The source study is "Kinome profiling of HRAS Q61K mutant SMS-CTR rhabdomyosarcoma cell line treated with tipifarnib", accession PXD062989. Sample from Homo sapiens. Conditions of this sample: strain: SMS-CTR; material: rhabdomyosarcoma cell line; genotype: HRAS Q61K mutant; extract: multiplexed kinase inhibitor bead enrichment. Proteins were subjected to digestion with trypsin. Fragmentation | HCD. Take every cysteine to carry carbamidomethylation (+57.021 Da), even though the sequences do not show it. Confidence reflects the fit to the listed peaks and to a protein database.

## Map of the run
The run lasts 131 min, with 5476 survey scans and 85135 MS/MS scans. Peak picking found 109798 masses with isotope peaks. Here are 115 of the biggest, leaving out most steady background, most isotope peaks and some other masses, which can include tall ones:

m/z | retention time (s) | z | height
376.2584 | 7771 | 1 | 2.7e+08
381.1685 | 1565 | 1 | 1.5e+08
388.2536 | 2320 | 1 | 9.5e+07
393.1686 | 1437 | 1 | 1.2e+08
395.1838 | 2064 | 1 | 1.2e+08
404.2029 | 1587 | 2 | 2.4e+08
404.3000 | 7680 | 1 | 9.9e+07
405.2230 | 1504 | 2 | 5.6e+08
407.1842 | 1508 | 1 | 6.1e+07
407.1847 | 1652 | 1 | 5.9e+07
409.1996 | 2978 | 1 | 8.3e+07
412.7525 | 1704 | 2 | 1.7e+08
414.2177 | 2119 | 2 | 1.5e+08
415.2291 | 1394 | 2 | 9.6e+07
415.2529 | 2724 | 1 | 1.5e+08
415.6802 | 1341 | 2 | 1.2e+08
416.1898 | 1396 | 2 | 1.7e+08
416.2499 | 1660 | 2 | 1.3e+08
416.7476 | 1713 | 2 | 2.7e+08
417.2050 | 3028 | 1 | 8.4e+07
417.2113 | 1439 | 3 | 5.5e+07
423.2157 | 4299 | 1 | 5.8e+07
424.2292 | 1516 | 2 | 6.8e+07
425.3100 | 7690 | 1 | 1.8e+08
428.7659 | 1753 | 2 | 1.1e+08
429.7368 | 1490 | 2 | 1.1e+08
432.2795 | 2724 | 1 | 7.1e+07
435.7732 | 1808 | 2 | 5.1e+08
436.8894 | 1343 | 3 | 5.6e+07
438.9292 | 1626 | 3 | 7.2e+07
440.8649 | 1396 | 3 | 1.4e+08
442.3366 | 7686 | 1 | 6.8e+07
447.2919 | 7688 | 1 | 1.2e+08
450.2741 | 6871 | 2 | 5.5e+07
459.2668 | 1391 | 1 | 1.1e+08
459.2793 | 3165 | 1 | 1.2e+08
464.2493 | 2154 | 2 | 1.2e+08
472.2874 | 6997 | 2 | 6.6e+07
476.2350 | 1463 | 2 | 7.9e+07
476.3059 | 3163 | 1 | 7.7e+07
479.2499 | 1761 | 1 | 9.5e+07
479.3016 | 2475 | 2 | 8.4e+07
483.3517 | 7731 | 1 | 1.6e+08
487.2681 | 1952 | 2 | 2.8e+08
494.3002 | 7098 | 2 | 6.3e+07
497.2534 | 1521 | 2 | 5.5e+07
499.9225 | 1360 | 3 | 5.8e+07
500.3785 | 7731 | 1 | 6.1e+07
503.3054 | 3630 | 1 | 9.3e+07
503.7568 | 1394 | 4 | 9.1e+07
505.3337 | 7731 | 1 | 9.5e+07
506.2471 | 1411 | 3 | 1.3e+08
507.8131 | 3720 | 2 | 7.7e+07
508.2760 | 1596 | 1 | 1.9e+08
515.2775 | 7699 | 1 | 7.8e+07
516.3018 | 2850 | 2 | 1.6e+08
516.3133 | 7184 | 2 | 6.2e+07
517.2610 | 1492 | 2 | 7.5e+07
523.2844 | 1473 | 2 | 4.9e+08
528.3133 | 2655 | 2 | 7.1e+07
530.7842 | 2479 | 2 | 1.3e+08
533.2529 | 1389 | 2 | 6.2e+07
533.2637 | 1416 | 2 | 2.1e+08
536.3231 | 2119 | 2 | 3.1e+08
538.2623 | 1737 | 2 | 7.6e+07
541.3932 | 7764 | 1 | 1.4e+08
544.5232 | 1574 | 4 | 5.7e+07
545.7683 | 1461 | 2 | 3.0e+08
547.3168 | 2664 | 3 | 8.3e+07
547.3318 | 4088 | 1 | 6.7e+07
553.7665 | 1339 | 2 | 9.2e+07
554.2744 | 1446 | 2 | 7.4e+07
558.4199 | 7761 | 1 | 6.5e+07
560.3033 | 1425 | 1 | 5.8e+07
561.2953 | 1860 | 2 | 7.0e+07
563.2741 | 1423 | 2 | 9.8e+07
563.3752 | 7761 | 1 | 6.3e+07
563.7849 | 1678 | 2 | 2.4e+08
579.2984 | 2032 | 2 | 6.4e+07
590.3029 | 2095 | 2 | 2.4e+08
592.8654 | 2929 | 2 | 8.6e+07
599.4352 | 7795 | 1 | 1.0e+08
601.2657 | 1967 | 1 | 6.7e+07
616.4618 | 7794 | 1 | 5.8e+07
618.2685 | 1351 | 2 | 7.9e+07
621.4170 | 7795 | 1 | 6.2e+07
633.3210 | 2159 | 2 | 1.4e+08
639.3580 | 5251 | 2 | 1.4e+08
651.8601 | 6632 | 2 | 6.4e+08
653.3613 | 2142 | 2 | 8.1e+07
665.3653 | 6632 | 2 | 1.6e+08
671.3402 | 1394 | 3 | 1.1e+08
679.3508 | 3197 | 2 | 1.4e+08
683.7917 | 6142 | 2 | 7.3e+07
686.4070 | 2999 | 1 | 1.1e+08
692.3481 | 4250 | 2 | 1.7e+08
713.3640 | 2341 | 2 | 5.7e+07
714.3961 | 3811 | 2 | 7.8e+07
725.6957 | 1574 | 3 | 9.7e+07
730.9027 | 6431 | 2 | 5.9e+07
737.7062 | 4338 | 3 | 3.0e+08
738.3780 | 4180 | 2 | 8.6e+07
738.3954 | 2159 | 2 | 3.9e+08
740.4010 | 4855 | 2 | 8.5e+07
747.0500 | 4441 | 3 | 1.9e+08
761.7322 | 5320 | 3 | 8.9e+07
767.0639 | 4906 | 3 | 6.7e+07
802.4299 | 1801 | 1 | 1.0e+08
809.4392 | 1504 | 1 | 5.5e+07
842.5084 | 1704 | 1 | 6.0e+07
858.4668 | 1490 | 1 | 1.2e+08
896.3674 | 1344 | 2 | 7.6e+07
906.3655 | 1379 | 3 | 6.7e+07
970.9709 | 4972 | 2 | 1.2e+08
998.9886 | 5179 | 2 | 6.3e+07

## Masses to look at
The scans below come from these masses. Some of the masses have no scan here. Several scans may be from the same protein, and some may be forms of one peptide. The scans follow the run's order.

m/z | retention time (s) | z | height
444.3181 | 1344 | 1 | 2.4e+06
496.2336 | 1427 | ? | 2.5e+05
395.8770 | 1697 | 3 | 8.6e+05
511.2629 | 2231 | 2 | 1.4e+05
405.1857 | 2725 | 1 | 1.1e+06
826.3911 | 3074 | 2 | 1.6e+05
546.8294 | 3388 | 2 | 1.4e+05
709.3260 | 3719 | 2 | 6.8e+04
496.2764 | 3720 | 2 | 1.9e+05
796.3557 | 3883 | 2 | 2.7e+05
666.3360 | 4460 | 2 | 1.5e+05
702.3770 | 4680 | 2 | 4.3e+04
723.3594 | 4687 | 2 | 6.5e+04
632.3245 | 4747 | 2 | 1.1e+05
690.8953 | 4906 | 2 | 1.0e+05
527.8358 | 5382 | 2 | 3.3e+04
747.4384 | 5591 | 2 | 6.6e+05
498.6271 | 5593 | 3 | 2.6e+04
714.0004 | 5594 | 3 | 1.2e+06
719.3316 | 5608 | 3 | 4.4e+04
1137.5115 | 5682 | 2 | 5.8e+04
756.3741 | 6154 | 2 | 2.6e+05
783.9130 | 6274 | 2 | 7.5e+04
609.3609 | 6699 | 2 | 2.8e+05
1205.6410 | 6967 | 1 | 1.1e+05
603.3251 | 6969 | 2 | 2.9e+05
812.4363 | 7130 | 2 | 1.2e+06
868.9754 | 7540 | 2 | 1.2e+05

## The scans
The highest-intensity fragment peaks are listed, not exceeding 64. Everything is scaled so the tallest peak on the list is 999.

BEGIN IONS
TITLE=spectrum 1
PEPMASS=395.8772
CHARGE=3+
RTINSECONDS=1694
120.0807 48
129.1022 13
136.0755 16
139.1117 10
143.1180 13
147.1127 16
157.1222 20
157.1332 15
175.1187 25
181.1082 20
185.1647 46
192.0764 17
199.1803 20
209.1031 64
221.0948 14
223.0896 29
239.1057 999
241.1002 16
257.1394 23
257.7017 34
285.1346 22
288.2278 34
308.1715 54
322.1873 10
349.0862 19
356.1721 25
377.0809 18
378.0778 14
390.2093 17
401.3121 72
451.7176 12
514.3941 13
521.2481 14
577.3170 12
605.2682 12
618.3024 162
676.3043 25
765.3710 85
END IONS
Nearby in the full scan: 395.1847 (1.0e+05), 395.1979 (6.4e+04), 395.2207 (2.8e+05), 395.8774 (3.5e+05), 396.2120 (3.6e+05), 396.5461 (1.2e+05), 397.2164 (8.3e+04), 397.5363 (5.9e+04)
Annotation: 120.08 -> imm F, 175.12 -> y1, 185.16 -> a2, 390.21 -> y3, 451.72 -> y7++, 521.25 -> y4, 618.30 -> y5, 765.37 -> y6
Rank 1: IVAHFPMQSR
Match confidence: confident
Other candidates: none

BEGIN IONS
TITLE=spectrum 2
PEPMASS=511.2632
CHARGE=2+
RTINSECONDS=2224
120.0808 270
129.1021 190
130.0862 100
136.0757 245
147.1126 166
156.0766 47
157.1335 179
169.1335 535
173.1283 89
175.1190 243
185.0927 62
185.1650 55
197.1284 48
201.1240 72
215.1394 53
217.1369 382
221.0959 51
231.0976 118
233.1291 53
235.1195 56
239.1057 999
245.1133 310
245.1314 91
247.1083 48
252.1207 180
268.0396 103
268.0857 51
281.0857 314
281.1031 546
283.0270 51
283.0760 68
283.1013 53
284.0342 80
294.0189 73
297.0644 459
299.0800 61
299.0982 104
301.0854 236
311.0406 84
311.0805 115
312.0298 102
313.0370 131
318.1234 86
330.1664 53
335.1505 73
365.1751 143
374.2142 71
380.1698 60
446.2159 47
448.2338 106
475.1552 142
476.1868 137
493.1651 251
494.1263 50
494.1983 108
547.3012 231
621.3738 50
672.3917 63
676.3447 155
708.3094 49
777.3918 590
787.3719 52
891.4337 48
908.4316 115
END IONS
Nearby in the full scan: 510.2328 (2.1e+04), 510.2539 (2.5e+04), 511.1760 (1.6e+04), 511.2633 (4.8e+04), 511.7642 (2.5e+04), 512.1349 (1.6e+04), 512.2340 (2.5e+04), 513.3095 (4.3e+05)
Annotation: 175.12 -> y1, 217.14 -> a2, 245.13 -> b2, 318.12 -> y2-NH3, 330.17 -> y5-NH3++, 335.15 -> y2, 448.23 -> y3, 547.30 -> y4, 676.34 -> y5, 777.39 -> y6, 908.43 -> y7
Rank 1: LMTEVLCR
Match confidence: confident
Other candidates: none

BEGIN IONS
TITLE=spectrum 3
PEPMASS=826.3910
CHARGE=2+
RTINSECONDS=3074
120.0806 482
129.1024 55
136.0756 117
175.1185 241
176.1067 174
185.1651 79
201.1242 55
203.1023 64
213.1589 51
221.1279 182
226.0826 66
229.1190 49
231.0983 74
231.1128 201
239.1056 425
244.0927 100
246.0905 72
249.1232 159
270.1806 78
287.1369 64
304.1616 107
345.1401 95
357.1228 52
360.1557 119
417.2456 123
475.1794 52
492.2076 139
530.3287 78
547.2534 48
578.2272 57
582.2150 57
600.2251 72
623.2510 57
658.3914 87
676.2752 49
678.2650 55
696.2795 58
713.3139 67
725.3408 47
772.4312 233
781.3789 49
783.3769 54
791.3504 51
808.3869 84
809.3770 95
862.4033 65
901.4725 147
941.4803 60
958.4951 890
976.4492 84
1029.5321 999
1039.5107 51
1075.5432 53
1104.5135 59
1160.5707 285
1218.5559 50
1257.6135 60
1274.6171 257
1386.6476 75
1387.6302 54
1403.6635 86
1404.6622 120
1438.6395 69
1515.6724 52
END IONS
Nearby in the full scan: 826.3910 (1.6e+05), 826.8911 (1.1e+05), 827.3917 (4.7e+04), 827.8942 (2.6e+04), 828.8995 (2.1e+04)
Annotation: 120.08 -> imm F, 175.12 -> y1, 203.10 -> internal TE-CO, 221.13 -> a2, 226.08 -> internal EN-H2O, 231.10 -> internal TE, 231.11 -> b2-H2O, 244.09 -> internal EN, 246.09 -> internal NM, 249.12 -> b2, 287.14 -> y2-NH3, 304.16 -> y2, 345.14 -> internal TEN, 360.16 -> b3-H2O, 417.25 -> y3, 475.18 -> b4-NH3, 492.21 -> b4, 530.33 -> y4, 623.25 -> b5, 658.39 -> y5, 676.28 -> b6-H2O, 772.43 -> y6, 901.47 -> y7, 958.50 -> y8, 1029.53 -> y9, 1160.57 -> y10, 1274.62 -> y11, 1403.66 -> y12, 1404.66 -> y12 isotope
Rank 1: FTENMAGENQLLER
Match confidence: confident
Other candidates: none

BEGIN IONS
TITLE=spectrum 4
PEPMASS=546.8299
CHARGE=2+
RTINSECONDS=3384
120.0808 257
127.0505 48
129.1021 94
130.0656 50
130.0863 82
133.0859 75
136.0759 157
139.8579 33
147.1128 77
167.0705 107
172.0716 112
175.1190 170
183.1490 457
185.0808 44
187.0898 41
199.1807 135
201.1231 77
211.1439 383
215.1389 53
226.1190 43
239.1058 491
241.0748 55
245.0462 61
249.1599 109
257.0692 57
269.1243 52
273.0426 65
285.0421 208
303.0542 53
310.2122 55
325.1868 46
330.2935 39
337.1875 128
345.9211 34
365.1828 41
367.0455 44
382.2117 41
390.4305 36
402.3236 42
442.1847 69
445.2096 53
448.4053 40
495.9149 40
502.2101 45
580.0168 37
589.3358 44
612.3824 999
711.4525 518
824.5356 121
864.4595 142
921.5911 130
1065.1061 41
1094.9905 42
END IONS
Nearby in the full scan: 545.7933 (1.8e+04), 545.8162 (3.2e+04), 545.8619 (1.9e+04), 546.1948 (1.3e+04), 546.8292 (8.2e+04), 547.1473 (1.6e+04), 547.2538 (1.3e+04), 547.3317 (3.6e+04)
Annotation: 172.07 -> b2, 175.12 -> y1, 269.12 -> b3, 310.21 -> internal PIV, 325.19 -> internal NPI, 365.18 -> b4-NH3, 382.21 -> b4, 612.38 -> y5, 711.45 -> y6, 824.54 -> y7, 921.59 -> y8
Rank 1: GNPIVPLNIR
Match confidence: confident
Other candidates: none

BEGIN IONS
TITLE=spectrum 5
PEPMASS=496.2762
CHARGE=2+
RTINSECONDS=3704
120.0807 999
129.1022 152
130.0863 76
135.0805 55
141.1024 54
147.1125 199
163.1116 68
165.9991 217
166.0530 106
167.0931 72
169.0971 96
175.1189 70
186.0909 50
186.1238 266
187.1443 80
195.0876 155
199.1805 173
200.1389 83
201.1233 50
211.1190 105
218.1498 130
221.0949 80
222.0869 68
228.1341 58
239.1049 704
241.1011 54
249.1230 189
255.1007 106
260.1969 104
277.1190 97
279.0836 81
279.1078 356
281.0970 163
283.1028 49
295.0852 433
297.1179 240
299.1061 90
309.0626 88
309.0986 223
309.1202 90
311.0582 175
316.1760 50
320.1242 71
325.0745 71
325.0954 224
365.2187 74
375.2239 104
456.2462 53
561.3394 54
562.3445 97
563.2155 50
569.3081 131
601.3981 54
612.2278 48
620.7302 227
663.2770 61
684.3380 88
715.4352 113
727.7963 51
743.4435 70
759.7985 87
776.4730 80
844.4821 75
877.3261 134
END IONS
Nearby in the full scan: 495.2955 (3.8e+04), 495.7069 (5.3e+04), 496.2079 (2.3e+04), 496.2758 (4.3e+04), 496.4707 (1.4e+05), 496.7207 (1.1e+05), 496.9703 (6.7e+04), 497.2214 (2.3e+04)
Annotation: 120.08 -> imm F, 129.10 -> y1-H2O, 130.09 -> y1-NH3, 147.11 -> y1, 249.12 -> a2, 260.20 -> y2, 277.12 -> b2, 375.22 -> y3, 456.25 -> internal NLID, 601.40 -> y5, 715.44 -> y6, 844.48 -> y7
Rank 1: FENLIDLK
Match confidence: fairly confident
Other candidates: none

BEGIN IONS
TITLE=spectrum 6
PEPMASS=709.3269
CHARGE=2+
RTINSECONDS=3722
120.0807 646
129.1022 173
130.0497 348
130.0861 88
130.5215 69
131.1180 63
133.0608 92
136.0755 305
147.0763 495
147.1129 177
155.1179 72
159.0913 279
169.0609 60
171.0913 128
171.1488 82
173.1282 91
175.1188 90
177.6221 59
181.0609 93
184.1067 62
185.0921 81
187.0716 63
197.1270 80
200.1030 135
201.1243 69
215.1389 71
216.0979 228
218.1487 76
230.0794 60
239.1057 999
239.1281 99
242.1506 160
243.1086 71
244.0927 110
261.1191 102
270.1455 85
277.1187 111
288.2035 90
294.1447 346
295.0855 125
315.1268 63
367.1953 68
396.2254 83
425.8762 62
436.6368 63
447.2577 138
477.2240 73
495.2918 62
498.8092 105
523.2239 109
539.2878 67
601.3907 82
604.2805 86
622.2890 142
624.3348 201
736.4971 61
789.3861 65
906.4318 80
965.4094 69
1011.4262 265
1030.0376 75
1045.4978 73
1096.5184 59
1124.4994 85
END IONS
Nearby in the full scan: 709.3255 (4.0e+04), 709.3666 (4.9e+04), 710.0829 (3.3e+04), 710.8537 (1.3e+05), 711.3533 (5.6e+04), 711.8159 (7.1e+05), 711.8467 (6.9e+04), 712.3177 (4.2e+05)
Annotation: 120.08 -> imm F, 130.05 -> y1-NH3, 147.08 -> y1, 277.12 -> y2-NH3, 294.14 -> y2, 523.22 -> b4, 604.28 -> b5-H2O, 622.29 -> b5, 1011.43 -> b8, 1124.50 -> b9
Rank 1: EQQHVMEELFQ
Match confidence: confident
Other candidates: none

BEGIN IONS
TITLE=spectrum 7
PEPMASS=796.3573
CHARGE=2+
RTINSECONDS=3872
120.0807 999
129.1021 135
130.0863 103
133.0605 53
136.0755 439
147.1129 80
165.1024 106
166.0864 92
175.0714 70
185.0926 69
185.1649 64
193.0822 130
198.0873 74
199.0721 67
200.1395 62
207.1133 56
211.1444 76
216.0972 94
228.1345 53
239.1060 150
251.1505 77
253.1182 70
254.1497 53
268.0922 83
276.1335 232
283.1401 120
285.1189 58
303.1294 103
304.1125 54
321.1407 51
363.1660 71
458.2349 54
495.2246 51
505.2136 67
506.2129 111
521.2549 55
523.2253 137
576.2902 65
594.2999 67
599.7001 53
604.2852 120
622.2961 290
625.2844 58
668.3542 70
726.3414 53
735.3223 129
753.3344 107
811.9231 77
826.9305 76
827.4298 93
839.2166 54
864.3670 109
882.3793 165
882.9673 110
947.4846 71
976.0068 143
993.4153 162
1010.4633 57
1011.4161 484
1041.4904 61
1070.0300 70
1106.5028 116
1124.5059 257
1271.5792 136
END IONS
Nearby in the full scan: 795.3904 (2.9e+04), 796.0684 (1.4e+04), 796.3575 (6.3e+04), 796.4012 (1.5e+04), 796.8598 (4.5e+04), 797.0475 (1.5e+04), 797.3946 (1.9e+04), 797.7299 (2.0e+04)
Relative to scan 6, the neutral mass is about 174.06 Da heavier. The peaks in common include that scan's b4, b5, b8 and b9. Moved by the same mass: scan 6's y1 to 321.14 (y3 here).
Annotation: 120.08 -> imm F, 175.07 -> y2-H2O, 193.08 -> y2, 198.09 -> internal QS-H2O, 216.10 -> internal QS, 276.13 -> internal FQ, 303.13 -> y3-H2O, 304.11 -> y3-NH3, 321.14 -> y3, 363.17 -> internal FQS, 505.21 -> b4-H2O, 506.21 -> b8++, 523.23 -> b4, 594.30 -> a5, 604.29 -> b5-H2O, 622.30 -> b5, 735.32 -> b6-H2O, 753.33 -> b6, 864.37 -> b7-H2O, 882.38 -> b7, 993.42 -> b8-H2O, 1011.42 -> b8, 1106.50 -> b9-H2O, 1124.51 -> b9, 1271.58 -> b10
Rank 1: EQQHVMEELFQSS
Match confidence: confident
Other candidates: none

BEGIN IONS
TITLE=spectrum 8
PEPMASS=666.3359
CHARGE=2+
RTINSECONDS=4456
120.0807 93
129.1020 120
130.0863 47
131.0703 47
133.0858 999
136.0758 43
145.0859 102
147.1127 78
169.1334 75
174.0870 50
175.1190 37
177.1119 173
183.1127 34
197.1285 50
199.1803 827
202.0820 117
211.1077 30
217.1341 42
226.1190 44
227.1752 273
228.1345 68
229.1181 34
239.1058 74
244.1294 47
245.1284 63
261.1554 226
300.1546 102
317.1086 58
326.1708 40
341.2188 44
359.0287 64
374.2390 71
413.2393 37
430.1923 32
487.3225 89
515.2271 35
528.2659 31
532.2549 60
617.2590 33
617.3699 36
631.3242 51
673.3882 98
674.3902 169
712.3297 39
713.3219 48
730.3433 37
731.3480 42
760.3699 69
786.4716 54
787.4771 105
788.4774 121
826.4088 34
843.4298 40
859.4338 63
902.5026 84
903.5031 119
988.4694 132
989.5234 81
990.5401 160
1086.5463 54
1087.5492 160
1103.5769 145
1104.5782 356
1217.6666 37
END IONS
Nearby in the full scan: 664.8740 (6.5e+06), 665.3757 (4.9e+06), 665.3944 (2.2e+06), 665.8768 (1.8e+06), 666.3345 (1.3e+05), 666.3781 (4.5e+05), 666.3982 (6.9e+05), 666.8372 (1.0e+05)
Annotation: 120.08 -> imm F, 175.12 -> y1, 217.13 -> a2, 245.13 -> b2, 515.23 -> y4-NH3, 532.25 -> y4, 631.32 -> y5, 760.37 -> y6, 859.43 -> y7, 988.47 -> y8, 1087.55 -> y9
Rank 1: FPVEVEVPMER
Match confidence: fairly confident
Other candidates: none

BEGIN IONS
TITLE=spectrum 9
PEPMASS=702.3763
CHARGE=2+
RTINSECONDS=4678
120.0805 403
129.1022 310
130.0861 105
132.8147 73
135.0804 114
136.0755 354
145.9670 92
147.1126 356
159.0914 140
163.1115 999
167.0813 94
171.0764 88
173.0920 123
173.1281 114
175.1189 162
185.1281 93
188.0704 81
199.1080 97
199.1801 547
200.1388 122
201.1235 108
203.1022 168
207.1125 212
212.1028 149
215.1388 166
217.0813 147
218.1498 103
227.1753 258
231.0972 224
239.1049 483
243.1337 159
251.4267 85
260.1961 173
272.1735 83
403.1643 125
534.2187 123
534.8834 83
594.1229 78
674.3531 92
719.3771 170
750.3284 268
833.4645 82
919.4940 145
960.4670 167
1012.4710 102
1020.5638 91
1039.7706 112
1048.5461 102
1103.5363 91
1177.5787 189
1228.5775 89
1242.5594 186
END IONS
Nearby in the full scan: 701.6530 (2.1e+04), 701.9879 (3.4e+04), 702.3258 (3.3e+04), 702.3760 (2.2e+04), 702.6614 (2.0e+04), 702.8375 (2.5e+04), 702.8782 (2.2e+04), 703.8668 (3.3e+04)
Annotation: 129.10 -> y1-H2O, 130.09 -> y1-NH3, 147.11 -> y1, 199.18 -> a2, 200.14 -> y2-H2O, 201.12 -> y2-NH3, 218.15 -> y2, 227.18 -> b2, 403.16 -> internal LCE, 719.38 -> y6, 919.49 -> y8, 1048.55 -> y9, 1177.58 -> y10
Rank 1: ILEESLCELVAK
Match confidence: confident
Other candidates: none

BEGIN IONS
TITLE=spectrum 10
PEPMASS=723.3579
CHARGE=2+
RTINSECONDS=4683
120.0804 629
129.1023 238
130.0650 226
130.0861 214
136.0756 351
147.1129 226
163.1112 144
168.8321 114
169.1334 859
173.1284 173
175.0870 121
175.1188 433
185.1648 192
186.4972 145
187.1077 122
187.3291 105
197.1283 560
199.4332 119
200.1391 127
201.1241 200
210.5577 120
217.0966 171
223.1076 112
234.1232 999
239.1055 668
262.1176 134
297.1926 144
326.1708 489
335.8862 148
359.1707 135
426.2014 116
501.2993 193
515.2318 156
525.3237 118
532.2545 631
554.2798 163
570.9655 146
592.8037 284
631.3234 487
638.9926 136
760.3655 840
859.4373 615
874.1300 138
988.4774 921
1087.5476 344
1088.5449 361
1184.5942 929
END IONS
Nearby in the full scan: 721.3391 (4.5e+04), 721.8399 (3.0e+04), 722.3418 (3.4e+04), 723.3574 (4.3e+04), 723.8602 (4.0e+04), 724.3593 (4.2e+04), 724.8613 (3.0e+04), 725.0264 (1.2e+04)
Against scan 8, the neutral mass is about 114.04 Da heavier. Shared peaks include scan 8's y1, y4, y5, y6, y7, y8 and y9. Shifted by that mass: that scan's b2 to 359.17 (b3 here).
Annotation: 120.08 -> imm F, 169.13 -> internal PV-CO, 175.12 -> y1, 197.13 -> internal PV, 234.12 -> a2, 262.12 -> b2, 326.17 -> internal PVE, 359.17 -> b3, 515.23 -> y4-NH3, 532.25 -> y4, 554.28 -> internal PVEVE, 592.80 -> y10++, 631.32 -> y5, 760.37 -> y6, 859.44 -> y7, 988.48 -> y8, 1087.55 -> y9, 1088.54 -> y9 isotope, 1184.59 -> y10
Rank 1: NFPVEVEVPMER
Match confidence: confident
Other candidates: none

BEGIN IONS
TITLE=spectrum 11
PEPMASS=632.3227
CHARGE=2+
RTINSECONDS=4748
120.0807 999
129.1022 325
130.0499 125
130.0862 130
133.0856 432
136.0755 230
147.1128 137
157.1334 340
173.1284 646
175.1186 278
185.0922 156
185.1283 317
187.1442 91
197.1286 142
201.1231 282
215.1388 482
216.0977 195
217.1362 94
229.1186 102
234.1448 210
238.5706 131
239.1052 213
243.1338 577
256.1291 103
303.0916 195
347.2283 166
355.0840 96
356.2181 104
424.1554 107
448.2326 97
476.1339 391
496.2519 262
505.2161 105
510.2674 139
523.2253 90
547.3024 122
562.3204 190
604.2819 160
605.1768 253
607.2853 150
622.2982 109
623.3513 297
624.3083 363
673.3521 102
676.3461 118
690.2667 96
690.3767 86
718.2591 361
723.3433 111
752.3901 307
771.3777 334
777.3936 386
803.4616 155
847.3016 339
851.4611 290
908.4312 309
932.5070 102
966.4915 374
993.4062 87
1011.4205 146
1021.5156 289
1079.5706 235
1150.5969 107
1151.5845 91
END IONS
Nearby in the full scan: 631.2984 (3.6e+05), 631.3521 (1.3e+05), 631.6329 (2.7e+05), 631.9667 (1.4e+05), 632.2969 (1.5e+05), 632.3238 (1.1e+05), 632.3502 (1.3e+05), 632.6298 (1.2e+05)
Against scan 2, this peptide measures about 242.12 Da heavier. The peaks in common include that scan's y1, y3, y4, y5, y6 and y7.
Annotation: 175.12 -> y1, 215.14 -> a2, 243.13 -> b2, 356.22 -> b3, 448.23 -> y3, 547.30 -> y4, 676.35 -> y5, 777.39 -> y6, 908.43 -> y7, 1021.52 -> y8
Rank 1: LELMTEVLCR
Match confidence: confident
Other candidates: none

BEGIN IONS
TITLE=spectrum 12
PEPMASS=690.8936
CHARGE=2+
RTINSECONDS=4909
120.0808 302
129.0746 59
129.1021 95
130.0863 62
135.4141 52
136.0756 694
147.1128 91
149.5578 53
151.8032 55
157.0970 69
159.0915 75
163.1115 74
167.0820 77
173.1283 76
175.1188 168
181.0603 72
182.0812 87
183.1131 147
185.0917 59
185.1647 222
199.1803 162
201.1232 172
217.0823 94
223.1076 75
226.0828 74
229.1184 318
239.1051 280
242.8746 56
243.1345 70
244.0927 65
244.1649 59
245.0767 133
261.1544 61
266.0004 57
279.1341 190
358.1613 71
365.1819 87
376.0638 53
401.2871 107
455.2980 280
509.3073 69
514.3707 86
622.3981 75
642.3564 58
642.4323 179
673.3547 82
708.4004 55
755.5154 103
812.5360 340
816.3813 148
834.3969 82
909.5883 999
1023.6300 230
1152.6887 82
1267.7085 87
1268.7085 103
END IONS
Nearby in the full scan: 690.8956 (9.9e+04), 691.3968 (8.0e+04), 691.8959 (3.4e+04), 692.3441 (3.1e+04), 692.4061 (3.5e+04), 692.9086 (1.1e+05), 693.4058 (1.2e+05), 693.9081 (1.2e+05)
Annotation: 175.12 -> y1, 201.12 -> a2, 217.08 -> internal DE-CO, 226.08 -> internal EN-H2O, 229.12 -> b2, 244.09 -> internal EN, 245.08 -> internal DE, 358.16 -> b3, 401.29 -> y3, 455.30 -> y8++, 509.31 -> internal PGLQL, 514.37 -> y4, 642.43 -> y5, 755.52 -> y6, 812.54 -> y7, 909.59 -> y8, 1023.63 -> y9, 1267.71 -> y11, 1268.71 -> y11 isotope
Rank 1: IDENPGLQLIIR
Match confidence: confident
Other candidates: none

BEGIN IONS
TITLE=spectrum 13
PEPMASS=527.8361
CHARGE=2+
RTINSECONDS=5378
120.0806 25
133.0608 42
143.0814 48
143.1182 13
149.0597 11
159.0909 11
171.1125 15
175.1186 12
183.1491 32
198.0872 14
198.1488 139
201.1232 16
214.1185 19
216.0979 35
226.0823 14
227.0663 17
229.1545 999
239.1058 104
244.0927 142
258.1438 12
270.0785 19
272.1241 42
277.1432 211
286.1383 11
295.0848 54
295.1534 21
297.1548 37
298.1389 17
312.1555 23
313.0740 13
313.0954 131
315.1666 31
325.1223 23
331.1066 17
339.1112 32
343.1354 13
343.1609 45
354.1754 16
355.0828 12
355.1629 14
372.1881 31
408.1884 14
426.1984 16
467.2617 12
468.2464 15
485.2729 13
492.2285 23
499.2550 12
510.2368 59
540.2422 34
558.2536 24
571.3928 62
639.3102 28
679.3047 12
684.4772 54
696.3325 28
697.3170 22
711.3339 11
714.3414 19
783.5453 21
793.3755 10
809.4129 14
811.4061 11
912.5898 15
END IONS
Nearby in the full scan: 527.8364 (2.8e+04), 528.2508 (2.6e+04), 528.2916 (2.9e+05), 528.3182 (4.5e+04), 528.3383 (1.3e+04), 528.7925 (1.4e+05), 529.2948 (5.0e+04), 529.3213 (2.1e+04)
Annotation: 143.08 -> b2, 175.12 -> y1, 272.12 -> b3, 571.39 -> y5, 684.48 -> y6, 783.55 -> y7, 912.59 -> y8
Rank 1: AAEVLGLILR
Match confidence: leaning
Other candidates: none

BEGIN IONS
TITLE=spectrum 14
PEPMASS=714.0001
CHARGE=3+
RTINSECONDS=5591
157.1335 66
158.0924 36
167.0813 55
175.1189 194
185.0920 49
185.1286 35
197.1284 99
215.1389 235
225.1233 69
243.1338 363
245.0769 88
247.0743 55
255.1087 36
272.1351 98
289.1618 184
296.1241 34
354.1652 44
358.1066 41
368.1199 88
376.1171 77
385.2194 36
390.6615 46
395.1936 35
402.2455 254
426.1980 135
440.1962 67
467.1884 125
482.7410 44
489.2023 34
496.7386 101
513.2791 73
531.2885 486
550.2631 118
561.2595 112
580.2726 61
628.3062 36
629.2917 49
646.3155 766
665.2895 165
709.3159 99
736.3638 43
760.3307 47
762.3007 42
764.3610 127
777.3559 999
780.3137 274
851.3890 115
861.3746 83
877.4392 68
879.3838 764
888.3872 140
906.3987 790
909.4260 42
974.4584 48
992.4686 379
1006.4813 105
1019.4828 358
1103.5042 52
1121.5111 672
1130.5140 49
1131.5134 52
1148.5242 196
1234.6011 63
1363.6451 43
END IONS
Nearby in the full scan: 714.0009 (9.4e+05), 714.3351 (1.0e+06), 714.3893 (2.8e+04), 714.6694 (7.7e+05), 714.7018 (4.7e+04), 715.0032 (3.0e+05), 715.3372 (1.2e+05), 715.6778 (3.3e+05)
Annotation: 158.09 -> y1-NH3, 175.12 -> y1, 185.09 -> a2, 215.14 -> internal LE-CO, 225.12 -> internal LE-H2O, 243.13 -> internal LE, 245.08 -> internal DE, 247.07 -> internal MD, 272.14 -> y2-NH3, 289.16 -> y2, 296.12 -> b3-H2O, 358.11 -> internal EMD-H2O, 368.12 -> internal HDD, 376.12 -> internal EMD, 385.22 -> y3-NH3, 390.66 -> b7++, 395.19 -> b4-H2O, 402.25 -> y3, 440.20 -> b8++, 467.19 -> internal VHDD, 489.20 -> internal LEMD, 496.74 -> b9++, 513.28 -> y4-H2O, 531.29 -> y4, 550.26 -> b5, 561.26 -> b10++, 628.31 -> y5-H2O, 629.29 -> y5-NH3, 646.32 -> y5, 665.29 -> b6, 760.33 -> y6-NH3, 762.30 -> b7-H2O, 777.36 -> y6, 780.31 -> b7, 851.39 -> a8, 861.37 -> b8-H2O, 879.38 -> b8, 888.39 -> y7-H2O, 906.40 -> y7, 974.46 -> b9-H2O, 992.47 -> b9, 1019.48 -> y8, 1103.50 -> b10-H2O, 1121.51 -> b10, 1130.51 -> y9-H2O, 1131.51 -> y9-H2O isotope, 1148.52 -> y9, 1234.60 -> b11, 1363.65 -> b12
Rank 1: DPTVHDDVLELEMDELNR
Match confidence: confident
Other candidates: none

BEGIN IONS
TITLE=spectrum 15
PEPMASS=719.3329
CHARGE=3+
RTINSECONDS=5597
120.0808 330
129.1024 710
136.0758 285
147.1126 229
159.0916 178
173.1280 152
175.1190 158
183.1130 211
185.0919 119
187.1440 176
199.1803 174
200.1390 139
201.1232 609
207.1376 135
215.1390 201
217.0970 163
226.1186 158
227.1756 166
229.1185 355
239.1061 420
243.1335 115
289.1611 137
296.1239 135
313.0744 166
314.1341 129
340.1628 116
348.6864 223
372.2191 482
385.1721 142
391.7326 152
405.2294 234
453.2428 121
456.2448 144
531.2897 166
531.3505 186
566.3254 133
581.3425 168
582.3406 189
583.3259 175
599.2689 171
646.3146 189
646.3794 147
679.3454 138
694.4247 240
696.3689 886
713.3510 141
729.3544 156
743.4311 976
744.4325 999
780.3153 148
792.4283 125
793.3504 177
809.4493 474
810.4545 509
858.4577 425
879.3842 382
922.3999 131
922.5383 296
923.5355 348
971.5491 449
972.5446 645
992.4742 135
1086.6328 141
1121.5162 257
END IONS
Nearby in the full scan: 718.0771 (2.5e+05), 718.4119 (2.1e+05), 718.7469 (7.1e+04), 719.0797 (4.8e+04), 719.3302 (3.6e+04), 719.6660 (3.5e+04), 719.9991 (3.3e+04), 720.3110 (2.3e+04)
Against scan 14, this peptide measures about 16.00 Da heavier. Recurring here: scan 14's b7, b8, b9, b10, y1, y2, y4 and y5. Moved by the same mass: scan 14's y6 to 793.35, y7 to 922.40.
Annotation: 175.12 -> y1, 185.09 -> a2, 289.16 -> y2, 296.12 -> b3-H2O, 314.13 -> b3, 531.29 -> y4, 646.31 -> y5, 729.35 -> y6-CH4SO, 780.32 -> b7, 793.35 -> y6, 879.38 -> b8, 922.40 -> y7, 992.47 -> b9, 1121.52 -> b10
Rank 1: DPTVHDDVLELEM(ox)DELNR
Match confidence: fairly confident
Other candidates: none

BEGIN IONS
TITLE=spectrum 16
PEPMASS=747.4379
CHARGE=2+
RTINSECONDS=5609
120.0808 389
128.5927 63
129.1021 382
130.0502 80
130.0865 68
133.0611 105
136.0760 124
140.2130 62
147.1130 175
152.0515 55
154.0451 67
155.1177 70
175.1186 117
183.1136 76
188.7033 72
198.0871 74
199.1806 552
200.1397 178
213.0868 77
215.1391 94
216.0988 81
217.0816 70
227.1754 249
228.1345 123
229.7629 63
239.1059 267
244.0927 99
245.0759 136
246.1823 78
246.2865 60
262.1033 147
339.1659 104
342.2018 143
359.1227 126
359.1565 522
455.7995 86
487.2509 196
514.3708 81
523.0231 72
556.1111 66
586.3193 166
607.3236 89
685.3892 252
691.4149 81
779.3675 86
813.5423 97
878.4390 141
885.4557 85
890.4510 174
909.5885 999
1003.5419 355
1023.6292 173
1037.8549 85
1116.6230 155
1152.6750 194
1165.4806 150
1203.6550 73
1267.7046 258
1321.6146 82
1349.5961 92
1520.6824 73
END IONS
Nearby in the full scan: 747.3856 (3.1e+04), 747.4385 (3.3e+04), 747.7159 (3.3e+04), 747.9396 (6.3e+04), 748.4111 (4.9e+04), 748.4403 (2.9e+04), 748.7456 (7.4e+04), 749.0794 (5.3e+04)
Compared with scan 12, this peptide measures about 113.09 Da heavier. The peaks in common include scan 12's y1, y4, y8, y9 and y11. Shifted by that mass: scan 12's b2 to 342.20 (b3 here).
Annotation: 175.12 -> y1, 199.18 -> a2, 227.18 -> b2, 342.20 -> b3, 359.12 -> internal DEN, 514.37 -> y4, 909.59 -> y8, 1023.63 -> y9, 1152.68 -> y10, 1267.70 -> y11
Rank 1: LIDENPGLQLIIR
Match confidence: confident
Other candidates: none

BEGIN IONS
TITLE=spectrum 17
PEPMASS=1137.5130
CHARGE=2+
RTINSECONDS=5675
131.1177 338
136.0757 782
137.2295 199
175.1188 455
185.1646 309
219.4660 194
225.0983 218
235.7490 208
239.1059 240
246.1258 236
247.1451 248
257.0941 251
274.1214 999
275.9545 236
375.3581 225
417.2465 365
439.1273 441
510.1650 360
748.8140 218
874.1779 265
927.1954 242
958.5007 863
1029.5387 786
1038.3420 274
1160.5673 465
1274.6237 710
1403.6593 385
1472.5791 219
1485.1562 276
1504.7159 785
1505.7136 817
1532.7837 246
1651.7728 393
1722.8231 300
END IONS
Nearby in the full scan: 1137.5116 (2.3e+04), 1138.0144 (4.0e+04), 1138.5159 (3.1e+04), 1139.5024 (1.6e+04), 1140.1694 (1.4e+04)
Compared with scan 3, the neutral mass is about 622.24 Da heavier. Shared peaks include scan 3's y1, y3, y8, y9, y10, y11 and y12.
Annotation: 136.08 -> imm Y, 175.12 -> y1, 246.13 -> a2, 274.12 -> b2, 417.25 -> y3, 439.13 -> internal CYD, 510.17 -> internal CYDA, 958.50 -> y8, 1029.54 -> y9, 1160.57 -> y10, 1274.62 -> y11, 1403.66 -> y12, 1504.72 -> y13, 1505.71 -> y13 isotope, 1651.77 -> y14, 1722.82 -> y15
Rank 1: LCYDAFTENMAGENQLLER
Match confidence: confident
Other candidates: none

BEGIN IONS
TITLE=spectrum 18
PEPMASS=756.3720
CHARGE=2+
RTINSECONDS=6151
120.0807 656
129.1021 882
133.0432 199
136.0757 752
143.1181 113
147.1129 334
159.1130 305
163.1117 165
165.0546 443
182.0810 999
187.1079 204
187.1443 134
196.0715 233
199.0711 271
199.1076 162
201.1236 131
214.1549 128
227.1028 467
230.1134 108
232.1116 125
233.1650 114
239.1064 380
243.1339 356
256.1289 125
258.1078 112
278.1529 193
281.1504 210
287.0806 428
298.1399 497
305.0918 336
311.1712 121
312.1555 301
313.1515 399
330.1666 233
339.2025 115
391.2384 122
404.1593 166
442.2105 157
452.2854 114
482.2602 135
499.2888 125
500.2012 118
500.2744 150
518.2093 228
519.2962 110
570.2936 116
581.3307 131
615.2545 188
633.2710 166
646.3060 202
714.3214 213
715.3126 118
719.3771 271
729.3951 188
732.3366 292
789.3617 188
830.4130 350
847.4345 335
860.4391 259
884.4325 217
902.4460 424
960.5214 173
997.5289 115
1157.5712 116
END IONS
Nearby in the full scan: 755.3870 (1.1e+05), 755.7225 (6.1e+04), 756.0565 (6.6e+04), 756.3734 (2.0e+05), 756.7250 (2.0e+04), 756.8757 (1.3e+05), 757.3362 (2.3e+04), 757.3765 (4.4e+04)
Annotation: 133.04 -> imm C(cam), 136.08 -> imm Y, 182.08 -> y1, 281.15 -> y2, 287.08 -> b3-H2O, 305.09 -> b3, 312.16 -> internal LES-H2O, 330.17 -> internal LES, 404.16 -> b4, 615.25 -> b6-H2O, 633.27 -> b6, 714.32 -> b7-H2O, 715.31 -> b7-NH3, 732.34 -> b7, 789.36 -> b8, 884.43 -> b9-H2O, 902.45 -> b9, 997.53 -> b10-H2O
Rank 1: GSCVTQVGLLESVY
Match confidence: confident
Other candidates: none

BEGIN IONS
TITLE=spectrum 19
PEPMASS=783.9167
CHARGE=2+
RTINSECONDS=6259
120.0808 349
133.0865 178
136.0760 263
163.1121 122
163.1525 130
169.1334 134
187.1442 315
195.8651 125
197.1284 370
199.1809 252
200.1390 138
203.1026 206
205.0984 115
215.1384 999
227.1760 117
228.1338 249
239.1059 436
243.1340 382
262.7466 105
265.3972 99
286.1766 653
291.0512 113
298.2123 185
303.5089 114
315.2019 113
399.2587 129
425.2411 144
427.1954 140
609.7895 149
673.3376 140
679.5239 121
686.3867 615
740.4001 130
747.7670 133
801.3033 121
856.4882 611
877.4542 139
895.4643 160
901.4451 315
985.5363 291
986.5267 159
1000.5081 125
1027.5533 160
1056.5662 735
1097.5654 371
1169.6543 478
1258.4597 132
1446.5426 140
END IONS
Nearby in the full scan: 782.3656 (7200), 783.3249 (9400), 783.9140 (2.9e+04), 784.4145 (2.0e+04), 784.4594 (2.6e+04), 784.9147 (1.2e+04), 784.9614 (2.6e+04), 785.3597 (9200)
Annotation: 120.08 -> imm F, 203.10 -> y2, 215.14 -> a2, 243.13 -> b2, 425.24 -> internal PVVE, 427.20 -> y4, 673.34 -> y6, 901.45 -> y8, 1000.51 -> y9, 1097.57 -> y10
Rank 1: ELLNPVVEFVSHPS
Match confidence: fairly confident
Other candidates: none

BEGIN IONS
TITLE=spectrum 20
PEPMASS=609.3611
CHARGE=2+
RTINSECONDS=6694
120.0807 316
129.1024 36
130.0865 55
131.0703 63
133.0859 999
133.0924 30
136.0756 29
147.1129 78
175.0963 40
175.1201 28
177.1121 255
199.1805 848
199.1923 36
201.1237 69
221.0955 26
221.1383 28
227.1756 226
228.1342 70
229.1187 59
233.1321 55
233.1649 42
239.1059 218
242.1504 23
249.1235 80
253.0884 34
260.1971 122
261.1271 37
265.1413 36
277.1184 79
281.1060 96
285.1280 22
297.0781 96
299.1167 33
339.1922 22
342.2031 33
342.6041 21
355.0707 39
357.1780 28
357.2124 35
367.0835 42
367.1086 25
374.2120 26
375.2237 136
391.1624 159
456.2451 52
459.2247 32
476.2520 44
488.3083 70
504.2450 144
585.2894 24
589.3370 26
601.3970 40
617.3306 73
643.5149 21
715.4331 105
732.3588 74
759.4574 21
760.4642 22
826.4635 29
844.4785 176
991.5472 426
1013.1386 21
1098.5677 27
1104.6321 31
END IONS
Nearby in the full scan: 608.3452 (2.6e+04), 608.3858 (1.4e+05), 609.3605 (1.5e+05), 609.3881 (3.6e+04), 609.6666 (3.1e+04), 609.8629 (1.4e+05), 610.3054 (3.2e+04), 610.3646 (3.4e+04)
Relative to scan 5, this peptide measures about 226.17 Da heavier. The peaks in common include scan 5's y1, y2, y3, y5, y6 and y7.
Annotation: 120.08 -> imm F, 129.10 -> y1-H2O, 130.09 -> y1-NH3, 147.11 -> y1, 199.18 -> a2, 201.12 -> internal ID-CO, 227.18 -> b2, 228.13 -> internal NL, 229.12 -> internal ID, 249.12 -> internal FE-CO, 260.20 -> y2, 277.12 -> internal FE, 342.20 -> internal LID, 357.18 -> internal ENL, 357.21 -> y3-H2O, 375.22 -> y3, 391.16 -> internal FEN, 456.25 -> internal NLID, 488.31 -> y4, 504.25 -> internal IFEN, 589.34 -> a5, 601.40 -> y5, 617.33 -> b5, 715.43 -> y6, 844.48 -> y7, 991.55 -> y8, 1104.63 -> y9
Rank 1: LIFENLIDLK
Match confidence: confident
Other candidates: none

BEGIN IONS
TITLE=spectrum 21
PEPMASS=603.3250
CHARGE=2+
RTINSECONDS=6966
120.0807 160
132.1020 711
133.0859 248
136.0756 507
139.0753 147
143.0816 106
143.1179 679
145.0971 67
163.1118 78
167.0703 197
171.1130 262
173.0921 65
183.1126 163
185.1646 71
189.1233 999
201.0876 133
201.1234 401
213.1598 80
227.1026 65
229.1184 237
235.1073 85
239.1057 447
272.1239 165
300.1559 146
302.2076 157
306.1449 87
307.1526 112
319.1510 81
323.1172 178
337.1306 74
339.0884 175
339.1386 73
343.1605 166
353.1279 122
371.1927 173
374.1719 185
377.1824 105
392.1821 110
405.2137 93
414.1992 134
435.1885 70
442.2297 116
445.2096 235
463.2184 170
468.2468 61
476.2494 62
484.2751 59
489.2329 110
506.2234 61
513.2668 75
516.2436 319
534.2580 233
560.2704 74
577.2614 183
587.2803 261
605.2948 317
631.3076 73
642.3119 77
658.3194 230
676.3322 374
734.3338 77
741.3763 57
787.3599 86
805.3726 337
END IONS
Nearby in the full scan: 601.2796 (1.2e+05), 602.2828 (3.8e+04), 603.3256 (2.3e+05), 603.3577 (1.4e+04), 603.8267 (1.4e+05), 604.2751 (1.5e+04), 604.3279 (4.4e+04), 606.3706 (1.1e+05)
Annotation: 132.10 -> y1, 136.08 -> imm Y, 143.08 -> internal AA, 171.11 -> y2-H2O, 173.09 -> internal AE-CO, 185.16 -> internal VL-CO, 189.12 -> y2, 201.09 -> internal AE, 201.12 -> a2, 213.16 -> internal VL, 229.12 -> b2, 235.11 -> internal YA, 272.12 -> internal AAE, 300.16 -> internal AEV, 302.21 -> y3, 306.14 -> internal YAA, 343.16 -> internal AAAE, 371.19 -> internal AAEV, 374.17 -> b3-H2O, 377.18 -> internal YAAA, 392.18 -> b3, 405.21 -> internal VYAA, 445.21 -> b4-H2O, 463.22 -> b4, 516.24 -> b5-H2O, 534.26 -> b5, 587.28 -> b6-H2O, 605.29 -> b6, 658.32 -> b7-H2O, 676.33 -> b7, 787.36 -> b8-H2O, 805.37 -> b8
Rank 1: EVYAAAAEVLGL
Match confidence: confident
Other candidates: none

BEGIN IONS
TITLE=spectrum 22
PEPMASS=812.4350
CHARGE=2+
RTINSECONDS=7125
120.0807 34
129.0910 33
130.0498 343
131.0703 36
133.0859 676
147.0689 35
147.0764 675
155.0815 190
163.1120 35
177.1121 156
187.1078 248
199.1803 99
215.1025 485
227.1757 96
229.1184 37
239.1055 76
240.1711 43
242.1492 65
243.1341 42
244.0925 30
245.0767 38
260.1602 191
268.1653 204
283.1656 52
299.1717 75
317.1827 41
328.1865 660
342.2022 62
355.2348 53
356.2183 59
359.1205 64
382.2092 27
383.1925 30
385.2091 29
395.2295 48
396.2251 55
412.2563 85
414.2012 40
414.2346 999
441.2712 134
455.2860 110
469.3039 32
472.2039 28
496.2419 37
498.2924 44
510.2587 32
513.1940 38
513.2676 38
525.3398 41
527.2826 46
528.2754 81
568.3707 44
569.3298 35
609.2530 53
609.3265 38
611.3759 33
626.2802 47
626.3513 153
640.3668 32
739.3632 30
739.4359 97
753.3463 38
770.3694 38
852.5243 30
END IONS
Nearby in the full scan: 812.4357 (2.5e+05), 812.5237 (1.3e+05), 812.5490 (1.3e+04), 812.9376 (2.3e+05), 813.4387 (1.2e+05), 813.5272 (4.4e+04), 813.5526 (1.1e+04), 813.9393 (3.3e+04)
Annotation: 130.05 -> y1-NH3, 147.08 -> y1, 155.08 -> internal PG, 187.11 -> a2, 199.18 -> internal LI-CO, 215.10 -> b2, 227.18 -> internal LI, 229.12 -> internal ID, 242.15 -> y2-H2O, 243.13 -> y2-NH3, 244.09 -> internal EN, 245.08 -> internal DE, 260.16 -> y2, 268.17 -> internal PGL, 299.17 -> y3-H2O, 317.18 -> y3, 328.19 -> b3, 342.20 -> internal LID, 355.23 -> internal LIQ, 359.12 -> internal DEN, 382.21 -> internal NPGL, 396.23 -> y4-H2O, 412.26 -> internal LIQG, 414.23 -> y4, 441.27 -> b4, 472.20 -> internal IDEN, 528.28 -> y5, 569.33 -> b5, 609.33 -> b6-NH3, 626.35 -> b6, 739.44 -> b7, 852.52 -> b8
Rank 1: DVLIQGLIDENPGLQ
Match confidence: confident
Other candidates: none

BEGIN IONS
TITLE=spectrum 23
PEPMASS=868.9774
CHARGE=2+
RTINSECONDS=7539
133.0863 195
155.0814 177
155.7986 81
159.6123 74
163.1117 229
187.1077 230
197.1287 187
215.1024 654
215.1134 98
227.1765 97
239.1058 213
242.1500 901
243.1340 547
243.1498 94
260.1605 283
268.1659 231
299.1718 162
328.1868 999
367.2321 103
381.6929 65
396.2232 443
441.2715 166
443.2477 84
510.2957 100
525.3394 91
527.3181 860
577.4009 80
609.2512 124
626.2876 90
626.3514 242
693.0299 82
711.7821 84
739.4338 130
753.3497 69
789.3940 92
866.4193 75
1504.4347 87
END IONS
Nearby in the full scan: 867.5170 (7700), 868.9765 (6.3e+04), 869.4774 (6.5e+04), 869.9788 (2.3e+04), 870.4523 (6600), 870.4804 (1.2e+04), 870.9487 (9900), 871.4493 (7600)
Compared with scan 22, the neutral mass is about 113.08 Da heavier. Recurring here: scan 22's b2, b3, b4, b6 and b7. Moved by the same mass: that scan's y1 to 260.16 (y2 here), y4 to 527.32 (y5 here).
Annotation: 155.08 -> internal PG, 187.11 -> a2, 215.10 -> b2, 227.18 -> internal LI, 242.15 -> y2-H2O, 243.13 -> y2-NH3, 260.16 -> y2, 268.17 -> internal PGL, 299.17 -> internal IQG, 328.19 -> b3, 396.22 -> internal PGLQ, 441.27 -> b4, 510.30 -> y5-NH3, 527.32 -> y5, 626.35 -> b6, 739.43 -> b7
Rank 1: DVLIQGLIDENPGLQL
Match confidence: fairly confident
Other candidates: none

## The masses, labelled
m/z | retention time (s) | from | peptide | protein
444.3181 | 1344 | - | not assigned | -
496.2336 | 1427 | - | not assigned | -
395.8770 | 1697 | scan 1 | IVAHFPMQSR | PRKDC
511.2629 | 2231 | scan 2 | LMTEVLCR | PRKDC
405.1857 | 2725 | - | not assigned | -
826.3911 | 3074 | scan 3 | FTENMAGENQLLER | PRKDC
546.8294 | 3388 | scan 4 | GNPIVPLNIR | PRKDC
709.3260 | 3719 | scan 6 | EQQHVMEELFQ | PRKDC
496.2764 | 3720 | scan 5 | FENLIDLK | PRKDC
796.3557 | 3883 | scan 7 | EQQHVMEELFQSS | PRKDC
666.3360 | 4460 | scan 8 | FPVEVEVPMER | PRKDC
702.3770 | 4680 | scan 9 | ILEESLCELVAK | PRKDC
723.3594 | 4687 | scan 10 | NFPVEVEVPMER | PRKDC
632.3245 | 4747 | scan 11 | LELMTEVLCR | PRKDC
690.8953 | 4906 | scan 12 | IDENPGLQLIIR | PRKDC
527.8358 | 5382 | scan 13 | AAEVLGLILR (uncertain) | PRKDC, if the peptide is right
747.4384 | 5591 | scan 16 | LIDENPGLQLIIR | PRKDC
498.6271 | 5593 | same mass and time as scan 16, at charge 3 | LIDENPGLQLIIR | PRKDC
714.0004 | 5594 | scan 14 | DPTVHDDVLELEMDELNR | PRKDC
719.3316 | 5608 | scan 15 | DPTVHDDVLELEM(ox)DELNR | PRKDC
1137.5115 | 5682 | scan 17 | LCYDAFTENMAGENQLLER | PRKDC
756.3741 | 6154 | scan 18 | GSCVTQVGLLESVY | PRKDC
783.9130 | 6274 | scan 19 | ELLNPVVEFVSHPS | PRKDC
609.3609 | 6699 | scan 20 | LIFENLIDLK | PRKDC
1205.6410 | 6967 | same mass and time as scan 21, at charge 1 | EVYAAAAEVLGL | PRKDC
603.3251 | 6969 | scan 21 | EVYAAAAEVLGL | PRKDC
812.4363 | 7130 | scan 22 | DVLIQGLIDENPGLQ | PRKDC
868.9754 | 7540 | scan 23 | DVLIQGLIDENPGLQL | PRKDC

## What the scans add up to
- Scans 1, 2, 3, 4, 5, 6, 7, 8, 9, 10, 11, 12, 14, 15, 16, 17, 18, 19, 20, 21, 22 and 23: 21 peptides of DNA-dependent protein kinase catalytic subunit (PRKDC, P78527). These scans cover residues 1718-1727, 1759-1781, 1789-1802, 1918-1936, 1976-1985, 1989-2000, 2073-2090, 2134-2143, 2314-2325, 2336-2347, 2453-2466 and 2504-2522 of its 4128 residues. Scan 13 may belong here too.